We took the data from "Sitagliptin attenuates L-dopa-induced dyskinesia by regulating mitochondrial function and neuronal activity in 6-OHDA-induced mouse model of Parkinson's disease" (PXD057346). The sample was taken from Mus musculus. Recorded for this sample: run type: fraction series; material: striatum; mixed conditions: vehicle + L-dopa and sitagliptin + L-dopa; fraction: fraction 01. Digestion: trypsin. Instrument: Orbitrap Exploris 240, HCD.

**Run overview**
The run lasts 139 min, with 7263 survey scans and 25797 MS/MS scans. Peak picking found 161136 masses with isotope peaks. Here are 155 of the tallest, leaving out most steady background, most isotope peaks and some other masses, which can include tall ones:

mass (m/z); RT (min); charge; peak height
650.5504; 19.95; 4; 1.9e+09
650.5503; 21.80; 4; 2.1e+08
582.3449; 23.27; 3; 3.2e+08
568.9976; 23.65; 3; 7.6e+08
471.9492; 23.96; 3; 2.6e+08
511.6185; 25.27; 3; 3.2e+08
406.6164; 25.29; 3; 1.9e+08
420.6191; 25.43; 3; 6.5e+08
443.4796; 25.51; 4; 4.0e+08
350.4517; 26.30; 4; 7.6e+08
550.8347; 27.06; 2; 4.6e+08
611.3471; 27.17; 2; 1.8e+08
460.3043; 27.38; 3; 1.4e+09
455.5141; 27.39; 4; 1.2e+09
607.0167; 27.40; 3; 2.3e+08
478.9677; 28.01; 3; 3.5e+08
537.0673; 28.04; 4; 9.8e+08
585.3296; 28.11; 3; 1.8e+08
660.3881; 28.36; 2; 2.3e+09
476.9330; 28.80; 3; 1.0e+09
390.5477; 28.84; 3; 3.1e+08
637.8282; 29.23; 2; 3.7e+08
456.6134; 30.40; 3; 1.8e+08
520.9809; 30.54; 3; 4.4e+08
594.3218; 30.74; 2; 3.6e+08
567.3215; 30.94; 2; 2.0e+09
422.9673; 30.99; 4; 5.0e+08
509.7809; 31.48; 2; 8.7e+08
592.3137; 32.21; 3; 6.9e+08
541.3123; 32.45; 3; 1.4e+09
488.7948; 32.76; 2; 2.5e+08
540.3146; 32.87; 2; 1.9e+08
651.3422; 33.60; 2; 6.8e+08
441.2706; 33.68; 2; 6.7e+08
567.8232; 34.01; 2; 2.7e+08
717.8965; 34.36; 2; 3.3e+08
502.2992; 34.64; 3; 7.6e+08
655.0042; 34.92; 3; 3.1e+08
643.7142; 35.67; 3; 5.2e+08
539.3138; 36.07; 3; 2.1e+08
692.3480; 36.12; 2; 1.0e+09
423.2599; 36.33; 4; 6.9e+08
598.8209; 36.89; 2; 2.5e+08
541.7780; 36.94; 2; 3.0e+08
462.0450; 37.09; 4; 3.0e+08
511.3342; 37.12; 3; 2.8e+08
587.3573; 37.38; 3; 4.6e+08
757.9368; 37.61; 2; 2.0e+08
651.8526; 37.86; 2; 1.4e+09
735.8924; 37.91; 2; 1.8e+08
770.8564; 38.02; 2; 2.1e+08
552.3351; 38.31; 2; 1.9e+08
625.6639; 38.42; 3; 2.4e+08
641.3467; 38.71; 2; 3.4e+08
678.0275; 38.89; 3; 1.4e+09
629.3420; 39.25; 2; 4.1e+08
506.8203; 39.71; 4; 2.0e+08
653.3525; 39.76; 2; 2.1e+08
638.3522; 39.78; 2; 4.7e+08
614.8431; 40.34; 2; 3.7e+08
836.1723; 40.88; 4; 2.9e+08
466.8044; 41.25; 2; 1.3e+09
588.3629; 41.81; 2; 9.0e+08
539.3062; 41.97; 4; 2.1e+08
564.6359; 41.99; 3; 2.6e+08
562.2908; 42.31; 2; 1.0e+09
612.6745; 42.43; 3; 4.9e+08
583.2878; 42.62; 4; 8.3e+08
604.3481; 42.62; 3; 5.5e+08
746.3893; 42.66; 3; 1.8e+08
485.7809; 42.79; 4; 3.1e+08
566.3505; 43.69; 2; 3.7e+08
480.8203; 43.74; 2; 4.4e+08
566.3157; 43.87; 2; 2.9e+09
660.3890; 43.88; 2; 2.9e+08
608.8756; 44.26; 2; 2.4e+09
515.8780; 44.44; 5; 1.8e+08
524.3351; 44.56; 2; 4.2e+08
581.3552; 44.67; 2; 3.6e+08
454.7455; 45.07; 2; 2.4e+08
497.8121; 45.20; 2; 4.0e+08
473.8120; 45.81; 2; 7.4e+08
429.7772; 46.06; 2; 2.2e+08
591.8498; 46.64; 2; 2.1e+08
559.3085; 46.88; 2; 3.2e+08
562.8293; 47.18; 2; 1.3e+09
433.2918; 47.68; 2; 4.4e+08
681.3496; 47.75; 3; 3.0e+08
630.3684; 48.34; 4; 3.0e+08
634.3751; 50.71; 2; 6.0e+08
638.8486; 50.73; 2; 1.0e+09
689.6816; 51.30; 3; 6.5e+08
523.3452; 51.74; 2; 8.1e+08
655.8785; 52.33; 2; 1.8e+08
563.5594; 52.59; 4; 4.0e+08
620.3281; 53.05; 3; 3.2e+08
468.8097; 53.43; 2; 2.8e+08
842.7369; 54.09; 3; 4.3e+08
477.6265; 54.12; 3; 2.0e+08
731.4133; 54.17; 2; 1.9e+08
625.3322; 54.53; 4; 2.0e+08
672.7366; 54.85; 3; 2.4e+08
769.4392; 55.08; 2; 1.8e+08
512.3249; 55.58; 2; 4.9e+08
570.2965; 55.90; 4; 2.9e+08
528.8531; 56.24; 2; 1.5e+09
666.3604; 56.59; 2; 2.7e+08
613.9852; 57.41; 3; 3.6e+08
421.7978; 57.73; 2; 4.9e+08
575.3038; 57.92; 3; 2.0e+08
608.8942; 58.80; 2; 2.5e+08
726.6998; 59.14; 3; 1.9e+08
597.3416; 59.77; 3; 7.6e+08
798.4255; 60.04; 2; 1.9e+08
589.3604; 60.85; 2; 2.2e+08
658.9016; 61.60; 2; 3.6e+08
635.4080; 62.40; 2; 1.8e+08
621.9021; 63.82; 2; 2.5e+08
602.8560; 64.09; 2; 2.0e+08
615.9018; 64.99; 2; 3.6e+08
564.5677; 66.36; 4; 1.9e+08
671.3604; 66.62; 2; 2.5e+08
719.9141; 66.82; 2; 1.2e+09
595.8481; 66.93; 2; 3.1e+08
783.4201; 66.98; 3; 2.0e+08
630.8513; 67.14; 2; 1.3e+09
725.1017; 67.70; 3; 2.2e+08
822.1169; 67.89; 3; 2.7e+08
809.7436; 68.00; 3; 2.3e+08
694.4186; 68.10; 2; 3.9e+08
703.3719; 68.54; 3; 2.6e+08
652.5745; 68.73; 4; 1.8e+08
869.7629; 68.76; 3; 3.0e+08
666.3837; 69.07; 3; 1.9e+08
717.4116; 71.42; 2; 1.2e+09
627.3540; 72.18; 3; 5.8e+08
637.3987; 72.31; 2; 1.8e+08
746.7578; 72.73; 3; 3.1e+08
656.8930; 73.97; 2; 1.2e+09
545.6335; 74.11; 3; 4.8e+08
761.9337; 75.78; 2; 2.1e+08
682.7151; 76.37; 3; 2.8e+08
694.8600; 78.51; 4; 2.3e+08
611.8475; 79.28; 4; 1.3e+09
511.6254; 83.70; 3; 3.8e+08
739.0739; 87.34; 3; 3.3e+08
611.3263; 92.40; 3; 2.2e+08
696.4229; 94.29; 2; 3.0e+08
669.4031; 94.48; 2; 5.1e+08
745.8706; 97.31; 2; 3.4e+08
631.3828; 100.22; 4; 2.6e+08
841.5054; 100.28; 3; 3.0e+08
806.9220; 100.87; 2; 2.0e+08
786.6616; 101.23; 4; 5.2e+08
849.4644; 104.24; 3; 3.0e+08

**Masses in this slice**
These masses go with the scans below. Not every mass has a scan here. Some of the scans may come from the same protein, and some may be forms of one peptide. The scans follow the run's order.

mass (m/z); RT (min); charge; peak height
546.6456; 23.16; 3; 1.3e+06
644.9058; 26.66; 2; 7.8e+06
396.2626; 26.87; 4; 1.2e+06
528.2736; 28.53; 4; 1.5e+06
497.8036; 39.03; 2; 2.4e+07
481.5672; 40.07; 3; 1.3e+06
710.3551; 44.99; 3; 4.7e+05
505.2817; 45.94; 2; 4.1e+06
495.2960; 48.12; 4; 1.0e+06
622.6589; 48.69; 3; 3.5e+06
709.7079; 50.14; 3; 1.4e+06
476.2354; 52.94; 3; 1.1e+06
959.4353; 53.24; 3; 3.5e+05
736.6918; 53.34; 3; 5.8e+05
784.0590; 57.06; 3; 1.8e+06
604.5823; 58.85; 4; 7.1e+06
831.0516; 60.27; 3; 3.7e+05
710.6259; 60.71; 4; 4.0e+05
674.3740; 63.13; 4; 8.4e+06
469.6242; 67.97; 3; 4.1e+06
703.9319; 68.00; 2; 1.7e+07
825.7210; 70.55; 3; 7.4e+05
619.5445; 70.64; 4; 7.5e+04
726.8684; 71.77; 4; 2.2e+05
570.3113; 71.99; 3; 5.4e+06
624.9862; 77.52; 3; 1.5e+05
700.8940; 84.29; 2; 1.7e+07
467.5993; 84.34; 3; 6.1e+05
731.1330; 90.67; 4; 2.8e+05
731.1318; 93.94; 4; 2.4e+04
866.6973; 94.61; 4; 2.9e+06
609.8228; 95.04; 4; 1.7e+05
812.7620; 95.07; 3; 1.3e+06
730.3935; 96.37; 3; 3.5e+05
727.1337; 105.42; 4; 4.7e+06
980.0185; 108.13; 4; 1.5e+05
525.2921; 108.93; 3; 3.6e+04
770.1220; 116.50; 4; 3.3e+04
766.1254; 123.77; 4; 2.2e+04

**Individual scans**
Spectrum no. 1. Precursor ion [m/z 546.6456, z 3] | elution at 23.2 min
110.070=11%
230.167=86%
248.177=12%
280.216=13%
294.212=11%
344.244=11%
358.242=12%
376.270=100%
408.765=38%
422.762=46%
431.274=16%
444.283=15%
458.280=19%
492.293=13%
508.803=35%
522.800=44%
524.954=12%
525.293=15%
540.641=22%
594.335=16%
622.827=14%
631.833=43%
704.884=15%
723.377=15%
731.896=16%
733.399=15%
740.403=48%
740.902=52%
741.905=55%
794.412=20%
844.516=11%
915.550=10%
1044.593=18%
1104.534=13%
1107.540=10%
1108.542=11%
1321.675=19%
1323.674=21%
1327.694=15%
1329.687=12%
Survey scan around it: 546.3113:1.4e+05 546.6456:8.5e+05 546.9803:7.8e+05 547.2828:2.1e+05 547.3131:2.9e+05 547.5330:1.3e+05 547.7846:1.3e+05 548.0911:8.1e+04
Best match: (+229.16)-K(+229.16)QEAEW(+31.99)K(+229.16) - 90%
Fragment assignments: tag ion (230.17); b1++ (294.21); b2++ (358.24); y1+ (376.27); b3++ (422.76); b4++ (458.28); b5++ (522.80); prec-H2O+++ (540.64); y2+ (594.34); b6-H2O++ (622.83); b6++ (631.83); y3+ (723.38); y4+ (794.41); b3+ (844.52); b4+ (915.55); b5+ (1044.59)

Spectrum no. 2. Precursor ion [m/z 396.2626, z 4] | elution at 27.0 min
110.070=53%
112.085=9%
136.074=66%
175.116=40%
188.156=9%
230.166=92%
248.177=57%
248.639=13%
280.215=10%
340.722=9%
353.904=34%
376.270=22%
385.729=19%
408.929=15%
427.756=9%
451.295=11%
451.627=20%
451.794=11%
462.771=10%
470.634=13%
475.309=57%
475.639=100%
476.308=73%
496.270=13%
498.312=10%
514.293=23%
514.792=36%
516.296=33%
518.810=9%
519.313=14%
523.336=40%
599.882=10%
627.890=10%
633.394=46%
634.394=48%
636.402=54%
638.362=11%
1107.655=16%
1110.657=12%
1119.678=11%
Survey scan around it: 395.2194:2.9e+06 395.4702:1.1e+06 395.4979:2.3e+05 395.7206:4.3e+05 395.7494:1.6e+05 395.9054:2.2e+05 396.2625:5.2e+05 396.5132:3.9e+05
Best match: unknown

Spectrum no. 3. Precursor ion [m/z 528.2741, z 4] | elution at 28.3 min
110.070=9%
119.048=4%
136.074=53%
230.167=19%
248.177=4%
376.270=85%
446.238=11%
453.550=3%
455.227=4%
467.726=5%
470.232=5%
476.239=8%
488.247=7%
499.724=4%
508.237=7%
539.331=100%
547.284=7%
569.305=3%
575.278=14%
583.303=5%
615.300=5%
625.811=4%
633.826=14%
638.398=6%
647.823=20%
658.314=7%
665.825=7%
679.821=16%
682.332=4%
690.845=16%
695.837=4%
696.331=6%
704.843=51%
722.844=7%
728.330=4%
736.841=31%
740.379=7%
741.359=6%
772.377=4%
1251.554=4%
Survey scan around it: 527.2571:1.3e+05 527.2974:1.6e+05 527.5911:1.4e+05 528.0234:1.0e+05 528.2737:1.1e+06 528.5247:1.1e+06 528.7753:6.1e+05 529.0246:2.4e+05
Best match: (+229.16)-SEEM(+15.99)HRLTENVYK(+229.16) - 99%
Fragment assignments: imm H (110.07); imm Y (136.07); tag ion (230.17); y1+ (376.27); b2+ (446.24); b9+++ (453.55); b6-NH3++ (499.72); b6++ (508.24); y2+ (539.33); a3+ (547.28); b3+ (575.28); b8++ (615.30); y3+ (638.40); b4-CH4SO+ (658.31); b9++ (679.82); b10-NH3++ (728.33); b10++ (736.84)

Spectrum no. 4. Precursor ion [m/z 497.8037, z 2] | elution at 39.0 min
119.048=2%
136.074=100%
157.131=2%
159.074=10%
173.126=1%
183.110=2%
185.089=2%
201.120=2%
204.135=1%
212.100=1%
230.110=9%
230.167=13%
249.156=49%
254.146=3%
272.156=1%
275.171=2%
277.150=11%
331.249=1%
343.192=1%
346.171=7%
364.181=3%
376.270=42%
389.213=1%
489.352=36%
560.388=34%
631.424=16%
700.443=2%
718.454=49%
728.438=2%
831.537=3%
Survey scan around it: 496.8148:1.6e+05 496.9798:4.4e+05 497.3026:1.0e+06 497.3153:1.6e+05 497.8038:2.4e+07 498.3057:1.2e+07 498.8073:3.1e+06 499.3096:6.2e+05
Best match: YLSAALK(+229.16) - 99%
Fragment assignments: imm Y (136.07); SA internal (159.07); LS-CO internal (173.13); LS-H2O internal (183.11); LS internal (201.12); SAA-H2O internal (212.10); SAA internal (230.11); tag ion (230.17); a2+ (249.16); LSA-H2O internal (254.15); LSA internal (272.16); b2+ (277.15); LSAA internal (343.19); b3-H2O+ (346.17); b3+ (364.18); y1+ (376.27); y2+ (489.35); y3+ (560.39); y4+ (631.42); y5-H2O+ (700.44); y5+ (718.45); y6+ (831.54)

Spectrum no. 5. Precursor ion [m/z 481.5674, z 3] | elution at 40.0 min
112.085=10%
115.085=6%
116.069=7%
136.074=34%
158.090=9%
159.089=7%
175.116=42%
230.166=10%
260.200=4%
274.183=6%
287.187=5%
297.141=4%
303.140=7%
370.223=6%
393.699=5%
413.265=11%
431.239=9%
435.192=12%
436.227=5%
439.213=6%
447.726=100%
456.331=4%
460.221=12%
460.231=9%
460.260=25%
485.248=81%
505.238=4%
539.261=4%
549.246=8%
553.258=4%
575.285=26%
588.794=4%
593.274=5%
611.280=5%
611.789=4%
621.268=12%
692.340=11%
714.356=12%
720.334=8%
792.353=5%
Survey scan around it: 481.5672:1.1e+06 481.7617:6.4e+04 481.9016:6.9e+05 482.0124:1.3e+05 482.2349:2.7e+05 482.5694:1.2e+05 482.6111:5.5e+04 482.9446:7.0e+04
Best match: (+229.16)-GM(+15.99)DYRDWVR - 99%
Fragment assignments: imm R-NH3 (112.09); imm Y (136.07); y1-NH3+ (158.09); imm W (159.09); y1+ (175.12); tag ion (230.17); y2+ (274.18); b1+ (287.19); b2-CH4SO+ (370.22); DYR internal (435.19); y6-NH3++ (439.21); y6++ (447.73); prec-CH4SO+++ (460.23); y3+ (460.26); b3-CH4SO+ (485.25); y7++ (505.24); b3+ (549.25); y4+ (575.29); YRDW internal (621.27); y5-NH3+ (714.36)

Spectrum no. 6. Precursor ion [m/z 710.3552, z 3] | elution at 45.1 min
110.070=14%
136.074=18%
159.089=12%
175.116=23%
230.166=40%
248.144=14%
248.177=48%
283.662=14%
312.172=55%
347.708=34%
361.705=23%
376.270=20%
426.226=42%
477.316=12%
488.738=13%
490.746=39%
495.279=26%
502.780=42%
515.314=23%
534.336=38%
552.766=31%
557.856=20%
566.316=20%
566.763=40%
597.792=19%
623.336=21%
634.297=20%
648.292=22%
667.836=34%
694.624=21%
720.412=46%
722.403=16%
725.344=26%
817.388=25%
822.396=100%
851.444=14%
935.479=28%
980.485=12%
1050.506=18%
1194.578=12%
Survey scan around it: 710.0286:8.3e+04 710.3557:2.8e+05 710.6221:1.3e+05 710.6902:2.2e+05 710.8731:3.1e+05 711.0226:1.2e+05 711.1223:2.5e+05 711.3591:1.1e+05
Best match: (+229.16)-QHAGVEEVDIPSNSVYR - 99%
Fragment assignments: imm H (110.07); imm Y (136.07); y1+ (175.12); tag ion (230.17); b2++ (248.14); b3++ (283.66); b4++ (312.17); b5++ (361.71); b6++ (426.23); b7++ (490.75); b2+ (495.28); b3+ (566.32); b9++ (597.79); b4+ (623.34); PSNSVY internal (648.29); b5+ (722.40); y6+ (725.34); y7+ (822.40); b6+ (851.44); y8+ (935.48); b7+ (980.49); y9+ (1050.51); b9+ (1194.58)

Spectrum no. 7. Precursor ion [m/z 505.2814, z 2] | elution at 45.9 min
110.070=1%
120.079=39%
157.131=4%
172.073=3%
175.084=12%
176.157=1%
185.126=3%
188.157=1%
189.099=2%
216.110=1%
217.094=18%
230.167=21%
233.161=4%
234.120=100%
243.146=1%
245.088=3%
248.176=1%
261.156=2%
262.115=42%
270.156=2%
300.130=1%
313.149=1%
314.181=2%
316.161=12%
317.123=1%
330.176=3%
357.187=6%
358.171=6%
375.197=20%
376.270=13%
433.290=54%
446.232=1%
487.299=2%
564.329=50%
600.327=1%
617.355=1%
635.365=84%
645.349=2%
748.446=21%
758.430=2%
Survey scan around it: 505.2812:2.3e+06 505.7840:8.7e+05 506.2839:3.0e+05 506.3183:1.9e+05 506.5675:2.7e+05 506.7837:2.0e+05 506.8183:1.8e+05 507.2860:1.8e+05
Best match: NFIAMGK(+229.16) - 99%
Fragment assignments: imm F (120.08); IA-CO internal (157.13); IA internal (185.13); tag ion (230.17); FI-CO internal (233.16); a2+ (234.12); b2-NH3+ (245.09); FI internal (261.16); b2+ (262.12); b3-H2O+ (357.19); b3-NH3+ (358.17); b3+ (375.20); y1+ (376.27); y2+ (433.29); b4+ (446.23); y3+ (564.33); y4-H2O+ (617.36); y4+ (635.37); y5+ (748.45)

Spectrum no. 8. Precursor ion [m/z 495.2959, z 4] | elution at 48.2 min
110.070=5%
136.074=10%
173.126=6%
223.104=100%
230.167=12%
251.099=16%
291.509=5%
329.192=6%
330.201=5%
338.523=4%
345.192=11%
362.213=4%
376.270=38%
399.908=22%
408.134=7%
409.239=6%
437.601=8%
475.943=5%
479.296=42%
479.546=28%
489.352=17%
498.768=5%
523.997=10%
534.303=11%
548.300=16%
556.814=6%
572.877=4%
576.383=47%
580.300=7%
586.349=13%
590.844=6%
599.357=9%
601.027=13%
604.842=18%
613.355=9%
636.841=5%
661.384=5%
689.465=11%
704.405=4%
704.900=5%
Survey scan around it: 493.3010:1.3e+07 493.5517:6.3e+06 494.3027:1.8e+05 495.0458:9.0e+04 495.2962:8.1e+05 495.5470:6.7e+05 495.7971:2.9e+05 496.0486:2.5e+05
Best match: (+229.16)-DVSRM(+15.99)RSVLISLK(+229.16) - 95%
Fragment assignments: tag ion (230.17); b1+ (345.19); y1+ (376.27); prec-CH4SO++++ (479.30); prec-CH4SO++++ M+1 (479.55); y2+ (489.35); y8++ (572.88); y3+ (576.38); b8-NH3++ (580.30); b9-NH3++ (636.84); y4+ (689.47)

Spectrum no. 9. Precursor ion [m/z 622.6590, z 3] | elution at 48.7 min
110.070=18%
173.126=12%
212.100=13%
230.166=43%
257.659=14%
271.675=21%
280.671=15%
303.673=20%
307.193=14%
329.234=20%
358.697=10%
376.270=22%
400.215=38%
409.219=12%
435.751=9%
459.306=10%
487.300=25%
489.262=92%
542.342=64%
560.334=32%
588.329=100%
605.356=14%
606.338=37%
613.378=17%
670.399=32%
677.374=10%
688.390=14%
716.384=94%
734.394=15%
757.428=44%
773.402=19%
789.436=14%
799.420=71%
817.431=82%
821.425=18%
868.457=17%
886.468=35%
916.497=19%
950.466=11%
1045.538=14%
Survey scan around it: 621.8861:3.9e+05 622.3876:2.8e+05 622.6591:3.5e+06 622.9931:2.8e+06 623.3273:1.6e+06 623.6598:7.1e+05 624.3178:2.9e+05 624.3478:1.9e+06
Best match: (+229.16)-VC(+57.02)VQTVESGAM(+15.99)T(-18.01)K(+229.16) - 90%
Fragment assignments: tag ion (230.17); y3-CH4SO++ (271.68); y3++ (303.67); b1+ (329.23); y5-H2O++ (358.70); y1+ (376.27); y2+ (459.31); b2+ (489.26); y3-CH4SO+ (542.34); a3+ (560.33); b3+ (588.33); y3+ (606.34); y4-CH4SO+ (613.38); y5-CH4SO+ (670.40); y4+ (677.37); a4+ (688.39); b4+ (716.38); y5+ (734.39); y6-CH4SO+ (757.43); a5+ (789.44); b5-H2O+ (799.42); b5+ (817.43); y6+ (821.43); y7-CH4SO+ (886.47); b6+ (916.50); y7+ (950.47); b7+ (1045.54)

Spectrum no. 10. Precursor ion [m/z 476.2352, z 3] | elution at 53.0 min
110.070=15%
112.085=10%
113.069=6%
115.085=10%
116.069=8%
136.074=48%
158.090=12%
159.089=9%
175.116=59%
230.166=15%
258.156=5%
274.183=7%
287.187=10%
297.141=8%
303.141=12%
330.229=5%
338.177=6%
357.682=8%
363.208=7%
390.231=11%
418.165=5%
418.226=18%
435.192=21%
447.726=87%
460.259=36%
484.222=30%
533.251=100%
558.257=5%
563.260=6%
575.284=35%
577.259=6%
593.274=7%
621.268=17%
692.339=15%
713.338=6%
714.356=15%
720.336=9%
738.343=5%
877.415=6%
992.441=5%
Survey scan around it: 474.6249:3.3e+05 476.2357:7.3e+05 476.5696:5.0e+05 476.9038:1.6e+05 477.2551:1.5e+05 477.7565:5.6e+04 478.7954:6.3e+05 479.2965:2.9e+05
Against scan 5, this peptide measures about 16.00 Da lighter. The peaks in common include that scan's b1+, y1+, y2+, y3+, y4+ and y6++. Moved by the same mass: scan 5's b3+ to 533.25.
Best match: (+229.16)-GMDYRDWVR - 99%
Fragment assignments: imm R-NH3 (112.09); imm Y (136.07); y1-NH3+ (158.09); imm W (159.09); y1+ (175.12); tag ion (230.17); y2+ (274.18); b1+ (287.19); y5-NH3++ (357.68); a2+ (390.23); b2+ (418.23); DYR internal (435.19); y6++ (447.73); y3+ (460.26); b6++ (484.22); b3+ (533.25); y4-NH3+ (558.26); y4+ (575.28); b7++ (577.26); YRDW internal (621.27); y5-NH3+ (714.36); y6-NH3+ (877.42); y7-NH3+ (992.44)

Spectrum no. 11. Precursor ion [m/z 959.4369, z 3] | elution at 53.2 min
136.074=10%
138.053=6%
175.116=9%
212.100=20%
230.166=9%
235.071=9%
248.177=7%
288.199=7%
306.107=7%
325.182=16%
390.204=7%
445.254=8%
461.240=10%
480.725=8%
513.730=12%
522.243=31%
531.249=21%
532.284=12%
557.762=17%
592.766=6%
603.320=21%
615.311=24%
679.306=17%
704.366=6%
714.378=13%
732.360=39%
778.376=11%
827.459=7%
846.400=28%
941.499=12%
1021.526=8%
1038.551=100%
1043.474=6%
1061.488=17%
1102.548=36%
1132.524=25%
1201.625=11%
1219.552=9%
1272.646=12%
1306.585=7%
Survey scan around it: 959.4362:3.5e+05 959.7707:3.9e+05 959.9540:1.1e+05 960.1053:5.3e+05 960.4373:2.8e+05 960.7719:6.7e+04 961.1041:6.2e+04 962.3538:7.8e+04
Best match: (+229.16)-TNSAENNTASSSM(+15.99)AYPNLVAM(+15.99)ASQR - 99%
Fragment assignments: imm Y (136.07); y1+ (175.12); PN internal (212.10); tag ion (230.17); SM(+15.99) internal (235.07); SM(+15.99)A internal (306.11); PNL internal (325.18); y3+ (390.20); b2+ (445.25); y4+ (461.24); b3+ (532.28); b4+ (603.32); y6-CH4SO+ (615.31); y6+ (679.31); a5+ (704.37); y7-CH4SO+ (714.38); b5+ (732.36); y7+ (778.38); y8-CH4SO+ (827.46); b6+ (846.40); y9-CH4SO+ (941.50); y10-CH4SO+ (1038.55); b8-H2O+ (1043.47); b8+ (1061.49); y10+ (1102.55); b9+ (1132.52); b10+ (1219.55); y12-CH4SO+ (1272.65); b11+ (1306.59)

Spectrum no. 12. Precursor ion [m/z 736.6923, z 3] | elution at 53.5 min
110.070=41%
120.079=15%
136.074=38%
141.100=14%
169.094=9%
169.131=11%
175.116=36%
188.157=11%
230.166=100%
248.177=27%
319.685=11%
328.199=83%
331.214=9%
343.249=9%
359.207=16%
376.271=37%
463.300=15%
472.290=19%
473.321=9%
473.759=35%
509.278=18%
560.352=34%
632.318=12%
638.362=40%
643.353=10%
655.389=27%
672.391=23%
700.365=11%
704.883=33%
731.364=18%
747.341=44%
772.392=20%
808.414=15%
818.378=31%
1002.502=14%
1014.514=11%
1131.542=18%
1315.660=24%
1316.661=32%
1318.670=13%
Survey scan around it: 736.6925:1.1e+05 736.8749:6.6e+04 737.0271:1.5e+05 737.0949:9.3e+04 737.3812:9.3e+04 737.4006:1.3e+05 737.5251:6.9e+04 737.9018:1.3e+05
Best match: (+229.16)-EIC(+57.02)N(+0.98)AYTELNDPVRQR - 90%
Fragment assignments: imm Y (136.07); y1+ (175.12); tag ion (230.17); y5-NH3++ (319.69); y5++ (328.20); a1+ (331.21); b1+ (359.21); b2+ (472.29); b3+ (632.32); y5-NH3+ (638.36); y5+ (655.39); y12++ (731.36); b4+ (747.34); b5+ (818.38)

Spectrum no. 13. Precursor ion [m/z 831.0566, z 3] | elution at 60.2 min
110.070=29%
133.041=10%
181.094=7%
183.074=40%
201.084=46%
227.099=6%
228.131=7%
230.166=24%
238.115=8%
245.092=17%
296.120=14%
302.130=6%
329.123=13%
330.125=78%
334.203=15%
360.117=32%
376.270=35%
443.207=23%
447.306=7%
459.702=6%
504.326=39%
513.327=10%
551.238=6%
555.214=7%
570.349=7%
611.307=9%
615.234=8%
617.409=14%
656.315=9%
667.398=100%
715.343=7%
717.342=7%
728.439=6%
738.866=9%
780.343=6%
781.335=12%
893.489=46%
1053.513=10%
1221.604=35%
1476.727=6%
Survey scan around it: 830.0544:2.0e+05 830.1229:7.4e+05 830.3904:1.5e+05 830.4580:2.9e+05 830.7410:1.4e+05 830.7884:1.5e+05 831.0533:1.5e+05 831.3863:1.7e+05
Best match: (+42.01)-SAELNVPM(+15.99)DPSAPAC(+57.02)PEPGHK(+229.16) - 99%
Fragment assignments: imm H (110.07); imm C(cam) (133.04); b2-H2O+ (183.07); b2+ (201.08); PE internal (227.10); LN internal (228.13); tag ion (230.17); PM(+15.99) internal (245.09); a3+ (302.13); PAC(+57.02) internal (329.12); b3+ (330.13); y4++ (334.20); PM(+15.99)D internal (360.12); y1+ (376.27); b4+ (443.21); y2+ (513.33); PAC(+57.02)PE internal (555.21); y3+ (570.35); y9++ (611.31); PM(+15.99)DPSA internal (615.23); b6+ (656.32); y4+ (667.40); y12++ (738.87); y6+ (893.49); y7+ (1053.51); y9+ (1221.60); y12+ (1476.73)

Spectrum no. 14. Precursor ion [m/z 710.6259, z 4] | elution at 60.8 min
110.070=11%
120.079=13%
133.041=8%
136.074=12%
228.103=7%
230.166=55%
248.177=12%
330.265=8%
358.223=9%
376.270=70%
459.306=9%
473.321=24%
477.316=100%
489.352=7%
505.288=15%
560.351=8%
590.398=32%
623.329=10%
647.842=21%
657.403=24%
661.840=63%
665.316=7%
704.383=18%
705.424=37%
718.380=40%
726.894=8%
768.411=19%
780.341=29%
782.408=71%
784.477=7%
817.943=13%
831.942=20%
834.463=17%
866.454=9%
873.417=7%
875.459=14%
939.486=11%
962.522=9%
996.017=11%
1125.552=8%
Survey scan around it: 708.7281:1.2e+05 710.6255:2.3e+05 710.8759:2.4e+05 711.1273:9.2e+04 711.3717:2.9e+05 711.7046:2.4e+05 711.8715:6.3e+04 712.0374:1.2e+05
Best match: (+229.16)-GAFC(+57.02)N(+0.98)GQK(+229.16)LQVSQQEDITK(+229.16) - 99%
Fragment assignments: imm F (120.08); imm C(cam) (133.04); tag ion (230.17); b2+ (358.22); y1+ (376.27); y2-H2O+ (459.31); y2+ (477.32); b3+ (505.29); y3+ (590.40); b8++ (661.84); b4+ (665.32); y4+ (705.42); b9++ (718.38); b5+ (780.34); b10++ (782.41); b11++ (831.94); y5+ (834.46); b12-H2O++ (866.45); b12++ (875.46); b13++ (939.49); y6+ (962.52); b16++ (1125.55)

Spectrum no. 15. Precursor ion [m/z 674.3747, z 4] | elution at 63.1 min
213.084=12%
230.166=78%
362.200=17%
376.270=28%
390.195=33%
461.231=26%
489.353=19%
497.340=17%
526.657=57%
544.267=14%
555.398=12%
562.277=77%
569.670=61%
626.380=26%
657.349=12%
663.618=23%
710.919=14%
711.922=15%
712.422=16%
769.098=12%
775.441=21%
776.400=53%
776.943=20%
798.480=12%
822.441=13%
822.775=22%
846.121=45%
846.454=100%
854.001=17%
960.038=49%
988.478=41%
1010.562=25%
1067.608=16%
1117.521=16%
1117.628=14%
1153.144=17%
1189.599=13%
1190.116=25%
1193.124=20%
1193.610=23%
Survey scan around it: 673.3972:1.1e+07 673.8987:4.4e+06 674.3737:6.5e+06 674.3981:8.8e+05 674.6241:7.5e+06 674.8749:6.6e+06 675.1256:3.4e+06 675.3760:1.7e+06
Best match: (+229.16)-C(+57.02)ATITPDEARVEEFK(+229.16)LK(+229.16) - 99%
Fragment assignments: PD internal (213.08); tag ion (230.17); a1+ (362.20); y1+ (376.27); b1+ (390.20); b2+ (461.23); y2+ (489.35); y4++ (497.34); y9+++ (526.66); b3-H2O+ (544.27); b3+ (562.28); y10+++ (569.67); y6++ (626.38); b4-H2O+ (657.35); y16+++ (769.10); b5+ (776.40); y10++ (854.00); y12++ (960.04); b7+ (988.48); y13++ (1010.56); b8+ (1117.52); y15++ (1117.63); y16++ (1153.14)

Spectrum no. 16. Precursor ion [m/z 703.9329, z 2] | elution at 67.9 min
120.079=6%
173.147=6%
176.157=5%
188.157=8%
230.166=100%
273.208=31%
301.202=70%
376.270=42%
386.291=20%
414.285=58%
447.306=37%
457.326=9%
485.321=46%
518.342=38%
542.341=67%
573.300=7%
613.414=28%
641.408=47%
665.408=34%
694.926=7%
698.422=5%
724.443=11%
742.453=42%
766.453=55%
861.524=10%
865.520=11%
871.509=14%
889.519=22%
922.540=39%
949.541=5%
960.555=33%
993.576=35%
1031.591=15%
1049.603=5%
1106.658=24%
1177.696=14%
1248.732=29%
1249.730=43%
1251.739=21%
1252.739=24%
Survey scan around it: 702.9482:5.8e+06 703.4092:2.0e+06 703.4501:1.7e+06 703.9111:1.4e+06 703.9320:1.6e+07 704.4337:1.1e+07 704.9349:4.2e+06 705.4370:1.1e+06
Best match: (+229.16)-ALAGVTFAAK(+229.16) - 99%
Fragment assignments: imm F (120.08); tag ion (230.17); a1+ (273.21); b1+ (301.20); y1+ (376.27); a2+ (386.29); b2+ (414.29); y2+ (447.31); a3+ (457.33); b3+ (485.32); y3+ (518.34); b4+ (542.34); a5+ (613.41); b5+ (641.41); y4+ (665.41); prec-H2O++ (694.93); b6-H2O+ (724.44); b6+ (742.45); y5+ (766.45); a7+ (861.52); y6+ (865.52); b7-H2O+ (871.51); b7+ (889.52); y7+ (922.54); b8+ (960.56); y8+ (993.58); b9+ (1031.59); y9+ (1106.66)

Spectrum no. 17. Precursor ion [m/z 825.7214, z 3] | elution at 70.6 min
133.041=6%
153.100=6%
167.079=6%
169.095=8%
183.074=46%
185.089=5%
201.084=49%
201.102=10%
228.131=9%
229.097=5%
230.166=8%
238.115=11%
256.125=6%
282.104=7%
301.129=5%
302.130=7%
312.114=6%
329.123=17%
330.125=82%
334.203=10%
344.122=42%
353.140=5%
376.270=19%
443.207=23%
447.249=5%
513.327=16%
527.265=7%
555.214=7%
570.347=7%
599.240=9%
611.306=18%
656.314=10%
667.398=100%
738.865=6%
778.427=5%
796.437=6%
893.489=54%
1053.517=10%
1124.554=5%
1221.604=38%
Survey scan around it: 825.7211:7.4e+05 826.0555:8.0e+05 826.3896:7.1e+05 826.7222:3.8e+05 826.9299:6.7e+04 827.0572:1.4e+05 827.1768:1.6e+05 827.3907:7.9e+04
Relative to scan 13, this peptide measures about 16.01 Da lighter. The peaks in common include scan 13's y3+, y4+, y4++, y6+, y7+, y9+, y9++ and y12++.
Best match: (+42.01)-SAELNVPMDPSAPAC(+57.02)PEPGHK(+229.16) - 99%
Fragment assignments: imm C(cam) (133.04); PS-H2O internal (167.08); AP internal (169.10); b2-H2O+ (183.07); PS internal (185.09); b2+ (201.08); PM-CO internal (201.10); LN internal (228.13); PM internal (229.10); tag ion (230.17); PSA-H2O internal (238.12); PSA internal (256.13); a3+ (302.13); b3-H2O+ (312.11); PAC(+57.02) internal (329.12); b3+ (330.13); y4++ (334.20); PMD internal (344.12); y1+ (376.27); b4+ (443.21); y6++ (447.25); y2+ (513.33); y7++ (527.27); PAC(+57.02)PE internal (555.21); y3+ (570.35); PMDPSA internal (599.24); y9++ (611.31); b6+ (656.31); y4+ (667.40); y12++ (738.87); y5-H2O+ (778.43); y5+ (796.44); y6+ (893.49); y7+ (1053.52); y8+ (1124.55); y9+ (1221.60)

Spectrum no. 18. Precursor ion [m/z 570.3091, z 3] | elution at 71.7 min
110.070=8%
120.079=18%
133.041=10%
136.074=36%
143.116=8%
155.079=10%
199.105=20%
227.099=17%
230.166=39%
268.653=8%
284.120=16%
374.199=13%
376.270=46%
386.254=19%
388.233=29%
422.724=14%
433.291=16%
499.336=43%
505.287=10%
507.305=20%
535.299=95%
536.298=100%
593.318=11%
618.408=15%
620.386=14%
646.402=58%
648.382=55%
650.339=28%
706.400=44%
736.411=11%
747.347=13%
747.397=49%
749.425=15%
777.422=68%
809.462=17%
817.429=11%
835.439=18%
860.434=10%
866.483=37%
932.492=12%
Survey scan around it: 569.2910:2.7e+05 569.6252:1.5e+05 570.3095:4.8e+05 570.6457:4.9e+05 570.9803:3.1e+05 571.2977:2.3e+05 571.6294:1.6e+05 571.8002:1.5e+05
Best match: (+229.16)-SAFLEPEGLC(+57.02)K(+229.16) - 99%
Fragment assignments: imm F (120.08); imm C(cam) (133.04); EP-CO internal (199.11); EP internal (227.10); tag ion (230.17); y2++ (268.65); PEG internal (284.12); y1+ (376.27); b2+ (388.23); a3+ (507.31); b3+ (535.30); y2+ (536.30); a4+ (620.39); b4+ (648.38); y4+ (706.40); a5+ (749.43); b5+ (777.42); y5-H2O+ (817.43); y5+ (835.44); y6+ (932.49)

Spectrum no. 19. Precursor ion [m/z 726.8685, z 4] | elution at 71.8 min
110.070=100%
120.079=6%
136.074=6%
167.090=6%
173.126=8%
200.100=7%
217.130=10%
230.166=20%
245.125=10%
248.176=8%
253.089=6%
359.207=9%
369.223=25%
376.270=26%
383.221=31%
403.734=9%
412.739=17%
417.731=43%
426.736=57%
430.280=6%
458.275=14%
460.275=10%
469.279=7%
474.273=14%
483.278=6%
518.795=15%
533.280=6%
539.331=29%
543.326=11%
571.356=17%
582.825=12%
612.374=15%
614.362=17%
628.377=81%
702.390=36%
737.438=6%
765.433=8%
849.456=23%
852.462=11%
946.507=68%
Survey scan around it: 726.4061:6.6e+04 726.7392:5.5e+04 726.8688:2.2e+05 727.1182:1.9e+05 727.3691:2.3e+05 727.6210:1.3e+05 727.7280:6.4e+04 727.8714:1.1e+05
Best match: (+229.16)-EVLGHSIAQLNAEN(+0.98)DHPFYYK(+229.16) - 50%; alternatively (+229.16)-EVLGHSIAQLN(+0.98)AENDHPFYYK(+229.16) - 40%
Too few site-determining ions to place the modification firmly.
Fragment assignments for the first candidate: imm H (110.07); imm F (120.08); imm Y (136.07); AQ internal (200.10); PF-CO internal (217.13); tag ion (230.17); PF internal (245.13); DH internal (253.09); b1+ (359.21); y1+ (376.27); b5++ (383.22); b6-H2O++ (417.73); b6++ (426.74); a2+ (430.28); b2+ (458.28); b7-H2O++ (474.27); b7++ (483.28); b8++ (518.80); y2+ (539.33); b3+ (571.36); b9++ (582.83); b4+ (628.38); y3+ (702.39); a5+ (737.44); b5+ (765.43); y4+ (849.46); b6+ (852.46); y5+ (946.51)

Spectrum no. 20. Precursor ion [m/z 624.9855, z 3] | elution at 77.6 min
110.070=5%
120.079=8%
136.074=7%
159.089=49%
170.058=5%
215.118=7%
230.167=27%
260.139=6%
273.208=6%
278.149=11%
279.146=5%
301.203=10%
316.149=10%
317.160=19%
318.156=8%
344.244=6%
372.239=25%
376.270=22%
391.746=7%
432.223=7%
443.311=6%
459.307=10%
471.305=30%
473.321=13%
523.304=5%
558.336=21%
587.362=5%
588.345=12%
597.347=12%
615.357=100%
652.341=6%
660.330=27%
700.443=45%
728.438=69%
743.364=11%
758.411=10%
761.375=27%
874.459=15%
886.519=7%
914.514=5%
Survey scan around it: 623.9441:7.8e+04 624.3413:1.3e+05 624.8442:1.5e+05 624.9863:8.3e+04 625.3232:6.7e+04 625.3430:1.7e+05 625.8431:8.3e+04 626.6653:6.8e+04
Best match: (+229.16)-SDLDTLLSM(+15.99)EM(+15.99)K(+229.16) - 99%
Fragment assignments: tag ion (230.17); y1+ (376.27); b2+ (432.22); y2-CH4SO+ (459.31); y2+ (523.30); y3-CH4SO+ (588.35); y3+ (652.34); b4+ (660.33); b5-H2O+ (743.36); b5+ (761.38); b6+ (874.46)

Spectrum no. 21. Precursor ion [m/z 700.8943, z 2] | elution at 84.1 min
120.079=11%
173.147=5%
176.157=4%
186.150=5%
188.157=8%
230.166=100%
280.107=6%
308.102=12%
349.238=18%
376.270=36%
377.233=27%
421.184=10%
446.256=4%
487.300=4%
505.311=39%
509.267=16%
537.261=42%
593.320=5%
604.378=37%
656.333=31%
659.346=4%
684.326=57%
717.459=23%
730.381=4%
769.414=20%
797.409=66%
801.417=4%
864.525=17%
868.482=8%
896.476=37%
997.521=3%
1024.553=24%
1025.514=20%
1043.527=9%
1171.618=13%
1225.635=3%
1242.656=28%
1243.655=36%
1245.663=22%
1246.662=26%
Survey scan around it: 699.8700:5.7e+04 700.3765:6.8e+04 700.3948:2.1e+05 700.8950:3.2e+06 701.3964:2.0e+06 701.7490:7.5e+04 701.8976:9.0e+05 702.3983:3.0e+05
Best match: (+229.16)-FC(+57.02)FLVEK(+229.16) - 99%
Fragment assignments: imm F (120.08); tag ion (230.17); C(+57.02)F-CO internal (280.11); C(+57.02)F internal (308.10); a1+ (349.24); y1+ (376.27); b1+ (377.23); C(+57.02)FL internal (421.18); y2-H2O+ (487.30); y2+ (505.31); a2+ (509.27); b2+ (537.26); y3+ (604.38); a3+ (656.33); b3+ (684.33); y4+ (717.46); a4+ (769.41); b4+ (797.41); y5+ (864.53); a5+ (868.48); b5+ (896.48); a6+ (997.52); y6+ (1024.55); b6+ (1025.51)

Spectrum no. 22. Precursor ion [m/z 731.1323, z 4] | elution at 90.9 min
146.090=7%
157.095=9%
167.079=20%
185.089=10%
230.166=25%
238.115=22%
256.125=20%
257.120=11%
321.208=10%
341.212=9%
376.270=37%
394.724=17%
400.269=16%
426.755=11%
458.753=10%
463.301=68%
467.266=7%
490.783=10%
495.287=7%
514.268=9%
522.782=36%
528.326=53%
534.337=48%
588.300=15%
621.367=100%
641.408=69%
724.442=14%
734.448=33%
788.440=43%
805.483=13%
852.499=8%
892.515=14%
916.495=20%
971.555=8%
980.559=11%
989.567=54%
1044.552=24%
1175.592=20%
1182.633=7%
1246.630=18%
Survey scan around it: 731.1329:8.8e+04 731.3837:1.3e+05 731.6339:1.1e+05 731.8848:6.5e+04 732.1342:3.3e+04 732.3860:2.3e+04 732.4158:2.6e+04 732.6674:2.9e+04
Best match: (+229.16)-AVQLM(+15.99)QQMANSN(+0.98)GSILPSALSASK(+229.16) - 80%; alternatively (+229.16)-AVQLM(+15.99)QQMAN(+0.98)SNGSILPSALSASK(+229.16) - 10%
Fragment assignments for the first candidate: PS-CO internal (157.10); PS-H2O internal (167.08); PS internal (185.09); tag ion (230.17); PSA-H2O internal (238.12); PSA internal (256.13); QQ internal (257.12); VQL internal (341.21); y1+ (376.27); b2+ (400.27); y2+ (463.30); y8++ (495.29); b3+ (528.33); y3+ (534.34); y4+ (621.37); b4+ (641.41); b5-CH4SO+ (724.44); y5+ (734.45); b5+ (788.44); y6+ (805.48); b6-CH4SO+ (852.50); y7+ (892.52); b6+ (916.50); y8-H2O+ (971.56); b7-CH4SO+ (980.56); y8+ (989.57); b7+ (1044.55); b8+ (1175.59); b9-CH4SO+ (1182.63); b9+ (1246.63)

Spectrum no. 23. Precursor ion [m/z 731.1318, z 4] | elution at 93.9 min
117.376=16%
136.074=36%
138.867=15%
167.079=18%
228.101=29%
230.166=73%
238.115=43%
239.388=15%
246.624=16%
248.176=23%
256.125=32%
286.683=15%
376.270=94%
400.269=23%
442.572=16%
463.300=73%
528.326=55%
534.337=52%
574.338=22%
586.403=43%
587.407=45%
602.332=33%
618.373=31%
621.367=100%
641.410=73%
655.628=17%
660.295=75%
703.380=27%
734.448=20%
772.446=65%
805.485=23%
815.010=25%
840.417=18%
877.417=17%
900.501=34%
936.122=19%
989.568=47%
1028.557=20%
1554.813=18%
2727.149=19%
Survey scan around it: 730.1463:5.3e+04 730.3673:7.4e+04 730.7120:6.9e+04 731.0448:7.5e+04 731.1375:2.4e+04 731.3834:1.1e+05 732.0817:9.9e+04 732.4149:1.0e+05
Best match: (+229.16)-AVQLMQQM(+15.99)ANSN(+0.98)GSILPSALSASK(+229.16) - 75%; alternatively (+229.16)-AVQLMQQM(+15.99)AN(+0.98)SNGSILPSALSASK(+229.16) - 15%
Fragment assignments for the first candidate: tag ion (230.17); PSA-H2O internal (238.12); PSA internal (256.13); y1+ (376.27); b2+ (400.27); y2+ (463.30); b3+ (528.33); y3+ (534.34); y4+ (621.37); b4+ (641.41); y5+ (734.45); b5+ (772.45); y6+ (805.49); b6+ (900.50); y8+ (989.57); b7+ (1028.56)

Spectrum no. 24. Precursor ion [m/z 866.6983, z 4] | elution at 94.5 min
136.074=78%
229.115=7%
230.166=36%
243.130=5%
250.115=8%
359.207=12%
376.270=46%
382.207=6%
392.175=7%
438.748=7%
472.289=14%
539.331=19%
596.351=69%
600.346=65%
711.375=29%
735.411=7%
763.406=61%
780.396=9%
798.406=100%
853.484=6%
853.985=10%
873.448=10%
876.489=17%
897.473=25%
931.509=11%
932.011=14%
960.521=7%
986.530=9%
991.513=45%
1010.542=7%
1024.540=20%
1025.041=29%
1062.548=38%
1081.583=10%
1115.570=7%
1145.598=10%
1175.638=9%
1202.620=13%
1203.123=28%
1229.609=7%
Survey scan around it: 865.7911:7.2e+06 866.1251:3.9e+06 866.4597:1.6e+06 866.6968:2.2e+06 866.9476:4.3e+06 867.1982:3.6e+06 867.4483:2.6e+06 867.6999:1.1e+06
Best match: (+229.16)-ELQYIDAISNK(+229.16)QGELENYVSDGYK(+229.16) - 99%
Fragment assignments: imm Y (136.07); ID internal (229.12); tag ion (230.17); EL internal (243.13); b1+ (359.21); y1+ (376.27); YID internal (392.18); b2+ (472.29); y2+ (539.33); y3+ (596.35); b3+ (600.35); y4+ (711.38); a4+ (735.41); b4+ (763.41); y5-H2O+ (780.40); y5+ (798.41); b5+ (876.49); y6+ (897.47); b12++ (931.51); b12++ M+1 (932.01); b6+ (991.51); b14++ (1024.54); b14++ M+1 (1025.04); b7+ (1062.55); b16++ (1145.60); b8+ (1175.64); b17++ (1202.62); b17++ M+1 (1203.12)

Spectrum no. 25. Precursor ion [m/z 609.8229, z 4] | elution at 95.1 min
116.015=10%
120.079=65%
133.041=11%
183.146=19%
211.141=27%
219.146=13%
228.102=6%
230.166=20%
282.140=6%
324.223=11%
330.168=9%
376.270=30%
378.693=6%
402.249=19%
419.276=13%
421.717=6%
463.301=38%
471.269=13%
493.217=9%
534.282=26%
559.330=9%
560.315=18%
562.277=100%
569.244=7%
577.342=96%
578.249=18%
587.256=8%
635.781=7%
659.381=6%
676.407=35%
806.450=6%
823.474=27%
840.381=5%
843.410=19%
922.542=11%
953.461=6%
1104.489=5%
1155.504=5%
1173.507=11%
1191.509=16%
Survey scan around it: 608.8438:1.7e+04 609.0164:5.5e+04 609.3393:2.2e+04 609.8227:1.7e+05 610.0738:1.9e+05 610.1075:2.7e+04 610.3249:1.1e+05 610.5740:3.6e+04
Best match: (+229.16)-ATC(+57.02)PPSC(+57.02)TSPLLVFVNSK(+229.16) - 99%
Fragment assignments: imm F (120.08); imm C(cam) (133.04); PL-CO internal (183.15); PL internal (211.14); tag ion (230.17); PPS internal (282.14); PLL internal (324.22); y1+ (376.27); b2+ (402.25); y2+ (463.30); a3+ (534.28); y3-H2O+ (559.33); y3-NH3+ (560.32); b3+ (562.28); y3+ (577.34); y4-NH3+ (659.38); y4+ (676.41); y5-NH3+ (806.45); y5+ (823.47); b6+ (843.41); y6+ (922.54); b8+ (1104.49); b9-H2O+ (1173.51); b9+ (1191.51)

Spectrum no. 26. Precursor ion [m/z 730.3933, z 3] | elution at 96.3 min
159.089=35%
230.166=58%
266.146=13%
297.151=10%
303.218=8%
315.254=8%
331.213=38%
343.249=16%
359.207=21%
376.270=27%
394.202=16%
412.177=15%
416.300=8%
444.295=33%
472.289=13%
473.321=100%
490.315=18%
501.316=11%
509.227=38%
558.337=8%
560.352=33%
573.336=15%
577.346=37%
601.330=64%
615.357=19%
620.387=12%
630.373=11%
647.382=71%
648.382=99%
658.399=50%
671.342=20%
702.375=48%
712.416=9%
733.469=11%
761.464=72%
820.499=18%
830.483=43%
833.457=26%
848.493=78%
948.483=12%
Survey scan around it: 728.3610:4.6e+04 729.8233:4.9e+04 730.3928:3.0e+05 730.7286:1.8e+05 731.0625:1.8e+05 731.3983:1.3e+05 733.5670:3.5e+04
Best match: (+229.16)-LFSALSPPAQDWSSPK(+229.16) - 99%
Fragment assignments: imm W (159.09); tag ion (230.17); PPA internal (266.15); PAQ internal (297.15); a1+ (315.25); b1+ (343.25); y1+ (376.27); PPAQ internal (394.20); PAQD internal (412.18); y2+ (473.32); b2+ (490.32); PPAQD internal (509.23); y3+ (560.35); b3+ (577.35); a4+ (620.39); b4-H2O+ (630.37); y4+ (647.38); b4+ (648.38); y10++ (671.34); a5+ (733.47); b5+ (761.46); a6+ (820.50); b6-H2O+ (830.48); y5+ (833.46); b6+ (848.49); y6+ (948.48)

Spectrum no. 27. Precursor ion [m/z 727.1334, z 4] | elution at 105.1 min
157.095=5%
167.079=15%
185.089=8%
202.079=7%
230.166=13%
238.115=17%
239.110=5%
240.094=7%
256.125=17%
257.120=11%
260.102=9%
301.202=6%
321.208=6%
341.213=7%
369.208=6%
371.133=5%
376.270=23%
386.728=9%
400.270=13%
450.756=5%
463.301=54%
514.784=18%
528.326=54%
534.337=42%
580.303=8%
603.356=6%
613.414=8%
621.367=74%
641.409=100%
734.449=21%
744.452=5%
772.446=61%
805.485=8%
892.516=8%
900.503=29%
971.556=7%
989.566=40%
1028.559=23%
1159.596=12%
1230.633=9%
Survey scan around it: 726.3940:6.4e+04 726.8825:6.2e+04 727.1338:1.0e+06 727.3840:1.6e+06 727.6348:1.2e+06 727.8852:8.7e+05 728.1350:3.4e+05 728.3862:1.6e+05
Best match: (+229.16)-AVQLMQQMANSN(+0.98)GSILPSALSASK(+229.16) - 75%; alternatively (+229.16)-AVQLMQQMAN(+0.98)SNGSILPSALSASK(+229.16) - 10%
Fragment assignments for the first candidate: PS-CO internal (157.10); PS-H2O internal (167.08); PS internal (185.09); NS internal (202.08); tag ion (230.17); PSA-H2O internal (238.12); PSA internal (256.13); QQ internal (257.12); MQ internal (260.10); b1+ (301.20); VQL internal (341.21); LPSA internal (369.21); y1+ (376.27); b2+ (400.27); y2+ (463.30); b3+ (528.33); y3+ (534.34); y4-H2O+ (603.36); a4+ (613.41); y4+ (621.37); b4+ (641.41); y5+ (734.45); a5+ (744.45); b5+ (772.45); y6+ (805.49); y7+ (892.52); b6+ (900.50); y8-H2O+ (971.56); y8+ (989.57); b7+ (1028.56); b8+ (1159.60); b9+ (1230.63)

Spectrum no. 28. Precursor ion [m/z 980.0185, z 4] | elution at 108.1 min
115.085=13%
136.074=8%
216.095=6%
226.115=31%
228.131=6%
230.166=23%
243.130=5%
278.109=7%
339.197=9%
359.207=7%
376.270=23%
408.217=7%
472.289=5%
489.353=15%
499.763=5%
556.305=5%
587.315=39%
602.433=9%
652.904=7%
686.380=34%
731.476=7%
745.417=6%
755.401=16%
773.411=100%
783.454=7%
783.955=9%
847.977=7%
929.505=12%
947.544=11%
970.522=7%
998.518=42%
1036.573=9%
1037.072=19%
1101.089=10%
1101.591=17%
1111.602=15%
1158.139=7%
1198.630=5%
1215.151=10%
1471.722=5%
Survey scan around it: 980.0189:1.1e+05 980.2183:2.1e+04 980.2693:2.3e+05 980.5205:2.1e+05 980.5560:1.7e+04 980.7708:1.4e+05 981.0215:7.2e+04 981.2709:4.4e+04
Best match: (+229.16)-ELDVSPQLSQYNLELTYENFK(+229.16)SEEILK(+229.16) - 99%
Fragment assignments: imm Y (136.07); SQ internal (216.10); PQ internal (226.12); NL internal (228.13); tag ion (230.17); LE internal (243.13); YN internal (278.11); PQL internal (339.20); b1+ (359.21); y1+ (376.27); b2+ (472.29); y2+ (489.35); b3+ (587.32); y3+ (602.43); y7++ (652.90); b4+ (686.38); y4+ (731.48); a5+ (745.42); b5-H2O+ (755.40); b5+ (773.41); y9++ (783.45); y9++ M+1 (783.96); y10++ (847.98); y11++ (929.51); y6+ (947.54); a7+ (970.52); b7+ (998.52); y13++ (1036.57); y13++ M+1 (1037.07); y14++ (1101.09); y14++ M+1 (1101.59); b8+ (1111.60); b9+ (1198.63)

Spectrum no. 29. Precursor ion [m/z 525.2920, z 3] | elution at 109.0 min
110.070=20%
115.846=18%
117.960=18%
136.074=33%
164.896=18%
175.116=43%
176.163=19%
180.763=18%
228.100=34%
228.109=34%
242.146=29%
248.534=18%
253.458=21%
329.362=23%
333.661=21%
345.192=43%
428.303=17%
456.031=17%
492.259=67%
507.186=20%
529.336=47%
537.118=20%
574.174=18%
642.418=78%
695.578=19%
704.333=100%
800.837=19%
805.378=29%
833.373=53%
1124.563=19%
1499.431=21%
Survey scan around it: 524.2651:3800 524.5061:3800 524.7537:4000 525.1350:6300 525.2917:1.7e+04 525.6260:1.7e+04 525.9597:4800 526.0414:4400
Best match: (+229.16)-DFPDEVLQLIR - 99%
Fragment assignments: y1+ (175.12); LQ internal (242.15); b1+ (345.19); b2+ (492.26); y4+ (529.34); y5+ (642.42); b4+ (704.33); a5+ (805.38); b5+ (833.37)

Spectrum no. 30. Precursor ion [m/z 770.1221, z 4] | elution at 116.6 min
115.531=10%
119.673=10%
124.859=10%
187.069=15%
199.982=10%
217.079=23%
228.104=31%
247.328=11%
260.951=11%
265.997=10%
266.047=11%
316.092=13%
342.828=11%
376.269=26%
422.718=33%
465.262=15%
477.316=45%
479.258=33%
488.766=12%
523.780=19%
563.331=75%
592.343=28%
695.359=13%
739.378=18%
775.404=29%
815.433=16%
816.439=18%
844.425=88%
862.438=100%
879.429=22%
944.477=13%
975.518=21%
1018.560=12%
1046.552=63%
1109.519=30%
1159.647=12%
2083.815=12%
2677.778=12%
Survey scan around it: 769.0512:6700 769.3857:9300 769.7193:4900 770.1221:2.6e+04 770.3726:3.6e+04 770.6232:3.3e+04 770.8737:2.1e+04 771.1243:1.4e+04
Best match: (+229.16)-YGLPDSLAILSEM(+15.99)GEVTEGMM(+15.99)DTK(+229.16) - 50%; alternatively (+229.16)-YGLPDSLAILSEMGEVTEGM(+15.99)M(+15.99)DTK(+229.16) - 35%
Too few site-determining ions to place the modification firmly.
Fragment assignments for the first candidate: GE internal (187.07); SE internal (217.08); y1+ (376.27); y2+ (477.32); b3+ (563.33); y3+ (592.34); y4+ (739.38); b5+ (775.40); b6-H2O+ (844.43); b6+ (862.44); b7+ (975.52); a8+ (1018.56); b8+ (1046.55); b9+ (1159.65)

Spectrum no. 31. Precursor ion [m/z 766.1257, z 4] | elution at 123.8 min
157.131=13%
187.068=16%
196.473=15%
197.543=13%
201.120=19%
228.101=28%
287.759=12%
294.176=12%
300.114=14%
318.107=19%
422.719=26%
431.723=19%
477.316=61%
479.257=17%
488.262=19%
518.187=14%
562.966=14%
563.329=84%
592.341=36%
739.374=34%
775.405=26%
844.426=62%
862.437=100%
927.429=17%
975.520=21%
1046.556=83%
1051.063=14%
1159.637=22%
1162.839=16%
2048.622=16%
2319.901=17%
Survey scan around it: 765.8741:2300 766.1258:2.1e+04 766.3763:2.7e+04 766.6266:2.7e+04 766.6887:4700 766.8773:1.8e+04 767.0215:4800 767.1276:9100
Best match: (+229.16)-YGLPDSLAILSEMGEVTEGMM(+15.99)DTK(+229.16) - 85%
Fragment assignments: GE internal (187.07); SL internal (201.12); PDS internal (300.11); EMG internal (318.11); y2+ (477.32); b3+ (563.33); y3+ (592.34); y4+ (739.37); b5+ (775.41); b6-H2O+ (844.43); b6+ (862.44); y6+ (927.43); b7+ (975.52); b8+ (1046.56); b9+ (1159.64)

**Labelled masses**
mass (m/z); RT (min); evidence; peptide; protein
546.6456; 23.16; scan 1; (+229.16)-K(+229.16)QEAEW(+31.99)K(+229.16); Clta
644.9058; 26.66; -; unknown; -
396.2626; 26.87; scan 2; unknown; -
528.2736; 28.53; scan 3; (+229.16)-SEEM(+15.99)HRLTENVYK(+229.16); Baiap2
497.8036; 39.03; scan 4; YLSAALK(+229.16); Baiap2
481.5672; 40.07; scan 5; (+229.16)-GM(+15.99)DYRDWVR; Orai2
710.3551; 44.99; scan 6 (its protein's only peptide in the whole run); (+229.16)-QHAGVEEVDIPSNSVYR; Rnf157 (rests on one peptide)
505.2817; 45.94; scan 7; NFIAMGK(+229.16); Baiap2
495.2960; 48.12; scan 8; (+229.16)-DVSRM(+15.99)RSVLISLK(+229.16); Clta
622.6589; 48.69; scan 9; (+229.16)-VC(+57.02)VQTVESGAM(+15.99)T(-18.01)K(+229.16); Idh2
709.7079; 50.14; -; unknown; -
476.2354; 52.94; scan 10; (+229.16)-GMDYRDWVR; Orai2
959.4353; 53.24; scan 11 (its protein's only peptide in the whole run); (+229.16)-TNSAENNTASSSM(+15.99)AYPNLVAM(+15.99)ASQR; Igbp1 (rests on one peptide)
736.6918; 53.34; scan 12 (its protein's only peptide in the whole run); (+229.16)-EIC(+57.02)N(+0.98)AYTELNDPVRQR; Kars1 (rests on one peptide)
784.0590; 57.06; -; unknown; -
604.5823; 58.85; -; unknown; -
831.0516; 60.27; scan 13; (+42.01)-SAELNVPM(+15.99)DPSAPAC(+57.02)PEPGHK(+229.16); Orai2
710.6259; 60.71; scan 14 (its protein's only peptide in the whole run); (+229.16)-GAFC(+57.02)N(+0.98)GQK(+229.16)LQVSQQEDITK(+229.16); Impa1 (rests on one peptide)
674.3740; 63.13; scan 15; (+229.16)-C(+57.02)ATITPDEARVEEFK(+229.16)LK(+229.16); Idh2
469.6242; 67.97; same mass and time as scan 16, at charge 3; (+229.16)-ALAGVTFAAK(+229.16); Baiap2
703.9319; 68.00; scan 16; (+229.16)-ALAGVTFAAK(+229.16); Baiap2
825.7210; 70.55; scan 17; (+42.01)-SAELNVPMDPSAPAC(+57.02)PEPGHK(+229.16); Orai2
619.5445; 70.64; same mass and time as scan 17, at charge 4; (+42.01)-SAELNVPMDPSAPAC(+57.02)PEPGHK(+229.16); Orai2
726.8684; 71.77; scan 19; (+229.16)-EVLGHSIAQLNAEN(+0.98)DHPFYYK(+229.16) (site uncertain); Kng1
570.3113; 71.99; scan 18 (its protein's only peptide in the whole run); (+229.16)-SAFLEPEGLC(+57.02)K(+229.16); Mcm3ap (rests on one peptide)
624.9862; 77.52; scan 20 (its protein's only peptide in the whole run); (+229.16)-SDLDTLLSM(+15.99)EM(+15.99)K(+229.16); Elmo2 (rests on one peptide)
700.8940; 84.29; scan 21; (+229.16)-FC(+57.02)FLVEK(+229.16); Baiap2
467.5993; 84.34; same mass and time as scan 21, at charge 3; (+229.16)-FC(+57.02)FLVEK(+229.16); Baiap2
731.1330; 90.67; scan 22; (+229.16)-AVQLM(+15.99)QQMANSN(+0.98)GSILPSALSASK(+229.16) (uncertain); Baiap2
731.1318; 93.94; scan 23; (+229.16)-AVQLMQQM(+15.99)ANSN(+0.98)GSILPSALSASK(+229.16) (uncertain); Baiap2
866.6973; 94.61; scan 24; (+229.16)-ELQYIDAISNK(+229.16)QGELENYVSDGYK(+229.16); Baiap2
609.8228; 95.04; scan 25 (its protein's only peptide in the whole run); (+229.16)-ATC(+57.02)PPSC(+57.02)TSPLLVFVNSK(+229.16); Dgkd (rests on one peptide)
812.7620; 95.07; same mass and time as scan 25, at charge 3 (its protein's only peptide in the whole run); (+229.16)-ATC(+57.02)PPSC(+57.02)TSPLLVFVNSK(+229.16); Dgkd (rests on one peptide)
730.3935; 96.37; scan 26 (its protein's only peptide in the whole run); (+229.16)-LFSALSPPAQDWSSPK(+229.16); Dnaaf9 (rests on one peptide)
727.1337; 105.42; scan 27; (+229.16)-AVQLMQQMANSN(+0.98)GSILPSALSASK(+229.16) (uncertain); Baiap2
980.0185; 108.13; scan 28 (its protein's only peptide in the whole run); (+229.16)-ELDVSPQLSQYNLELTYENFK(+229.16)SEEILK(+229.16); Trmt5 (rests on one peptide)
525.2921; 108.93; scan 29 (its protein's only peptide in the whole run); (+229.16)-DFPDEVLQLIR; Cdk5rap1 (rests on one peptide)
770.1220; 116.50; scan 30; (+229.16)-YGLPDSLAILSEM(+15.99)GEVTEGMM(+15.99)DTK(+229.16) (site uncertain); Ccdc47
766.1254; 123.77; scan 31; (+229.16)-YGLPDSLAILSEMGEVTEGMM(+15.99)DTK(+229.16); Ccdc47

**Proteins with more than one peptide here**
- Scans 1 and 8: 2 peptides of Clathrin light chain A (Clta, O08585). These scans cover residues 129-135 and 217-229 of its 235 residues.
- Scans 3, 4, 7, 16, 21, 22, 23, 24 and 27: 7 peptides of BAR/IMD domain-containing adapter protein 2 (Baiap2, Q8BKX1). These scans cover residues 6-18, 30-36, 41-50, 115-121, 161-184, 194-200 and 240-263 of its 535 residues.
- Scans 5, 10, 13 and 17: 2 peptides of Protein orai-2 (Orai2, Q8BH10). These scans cover residues 2-31 of its 250 residues.
- Scans 9 and 15: 2 peptides of Isocitrate dehydrogenase [NADP], mitochondrial (Idh2, P54071). These scans cover residues 113-129 and 401-413 of its 452 residues.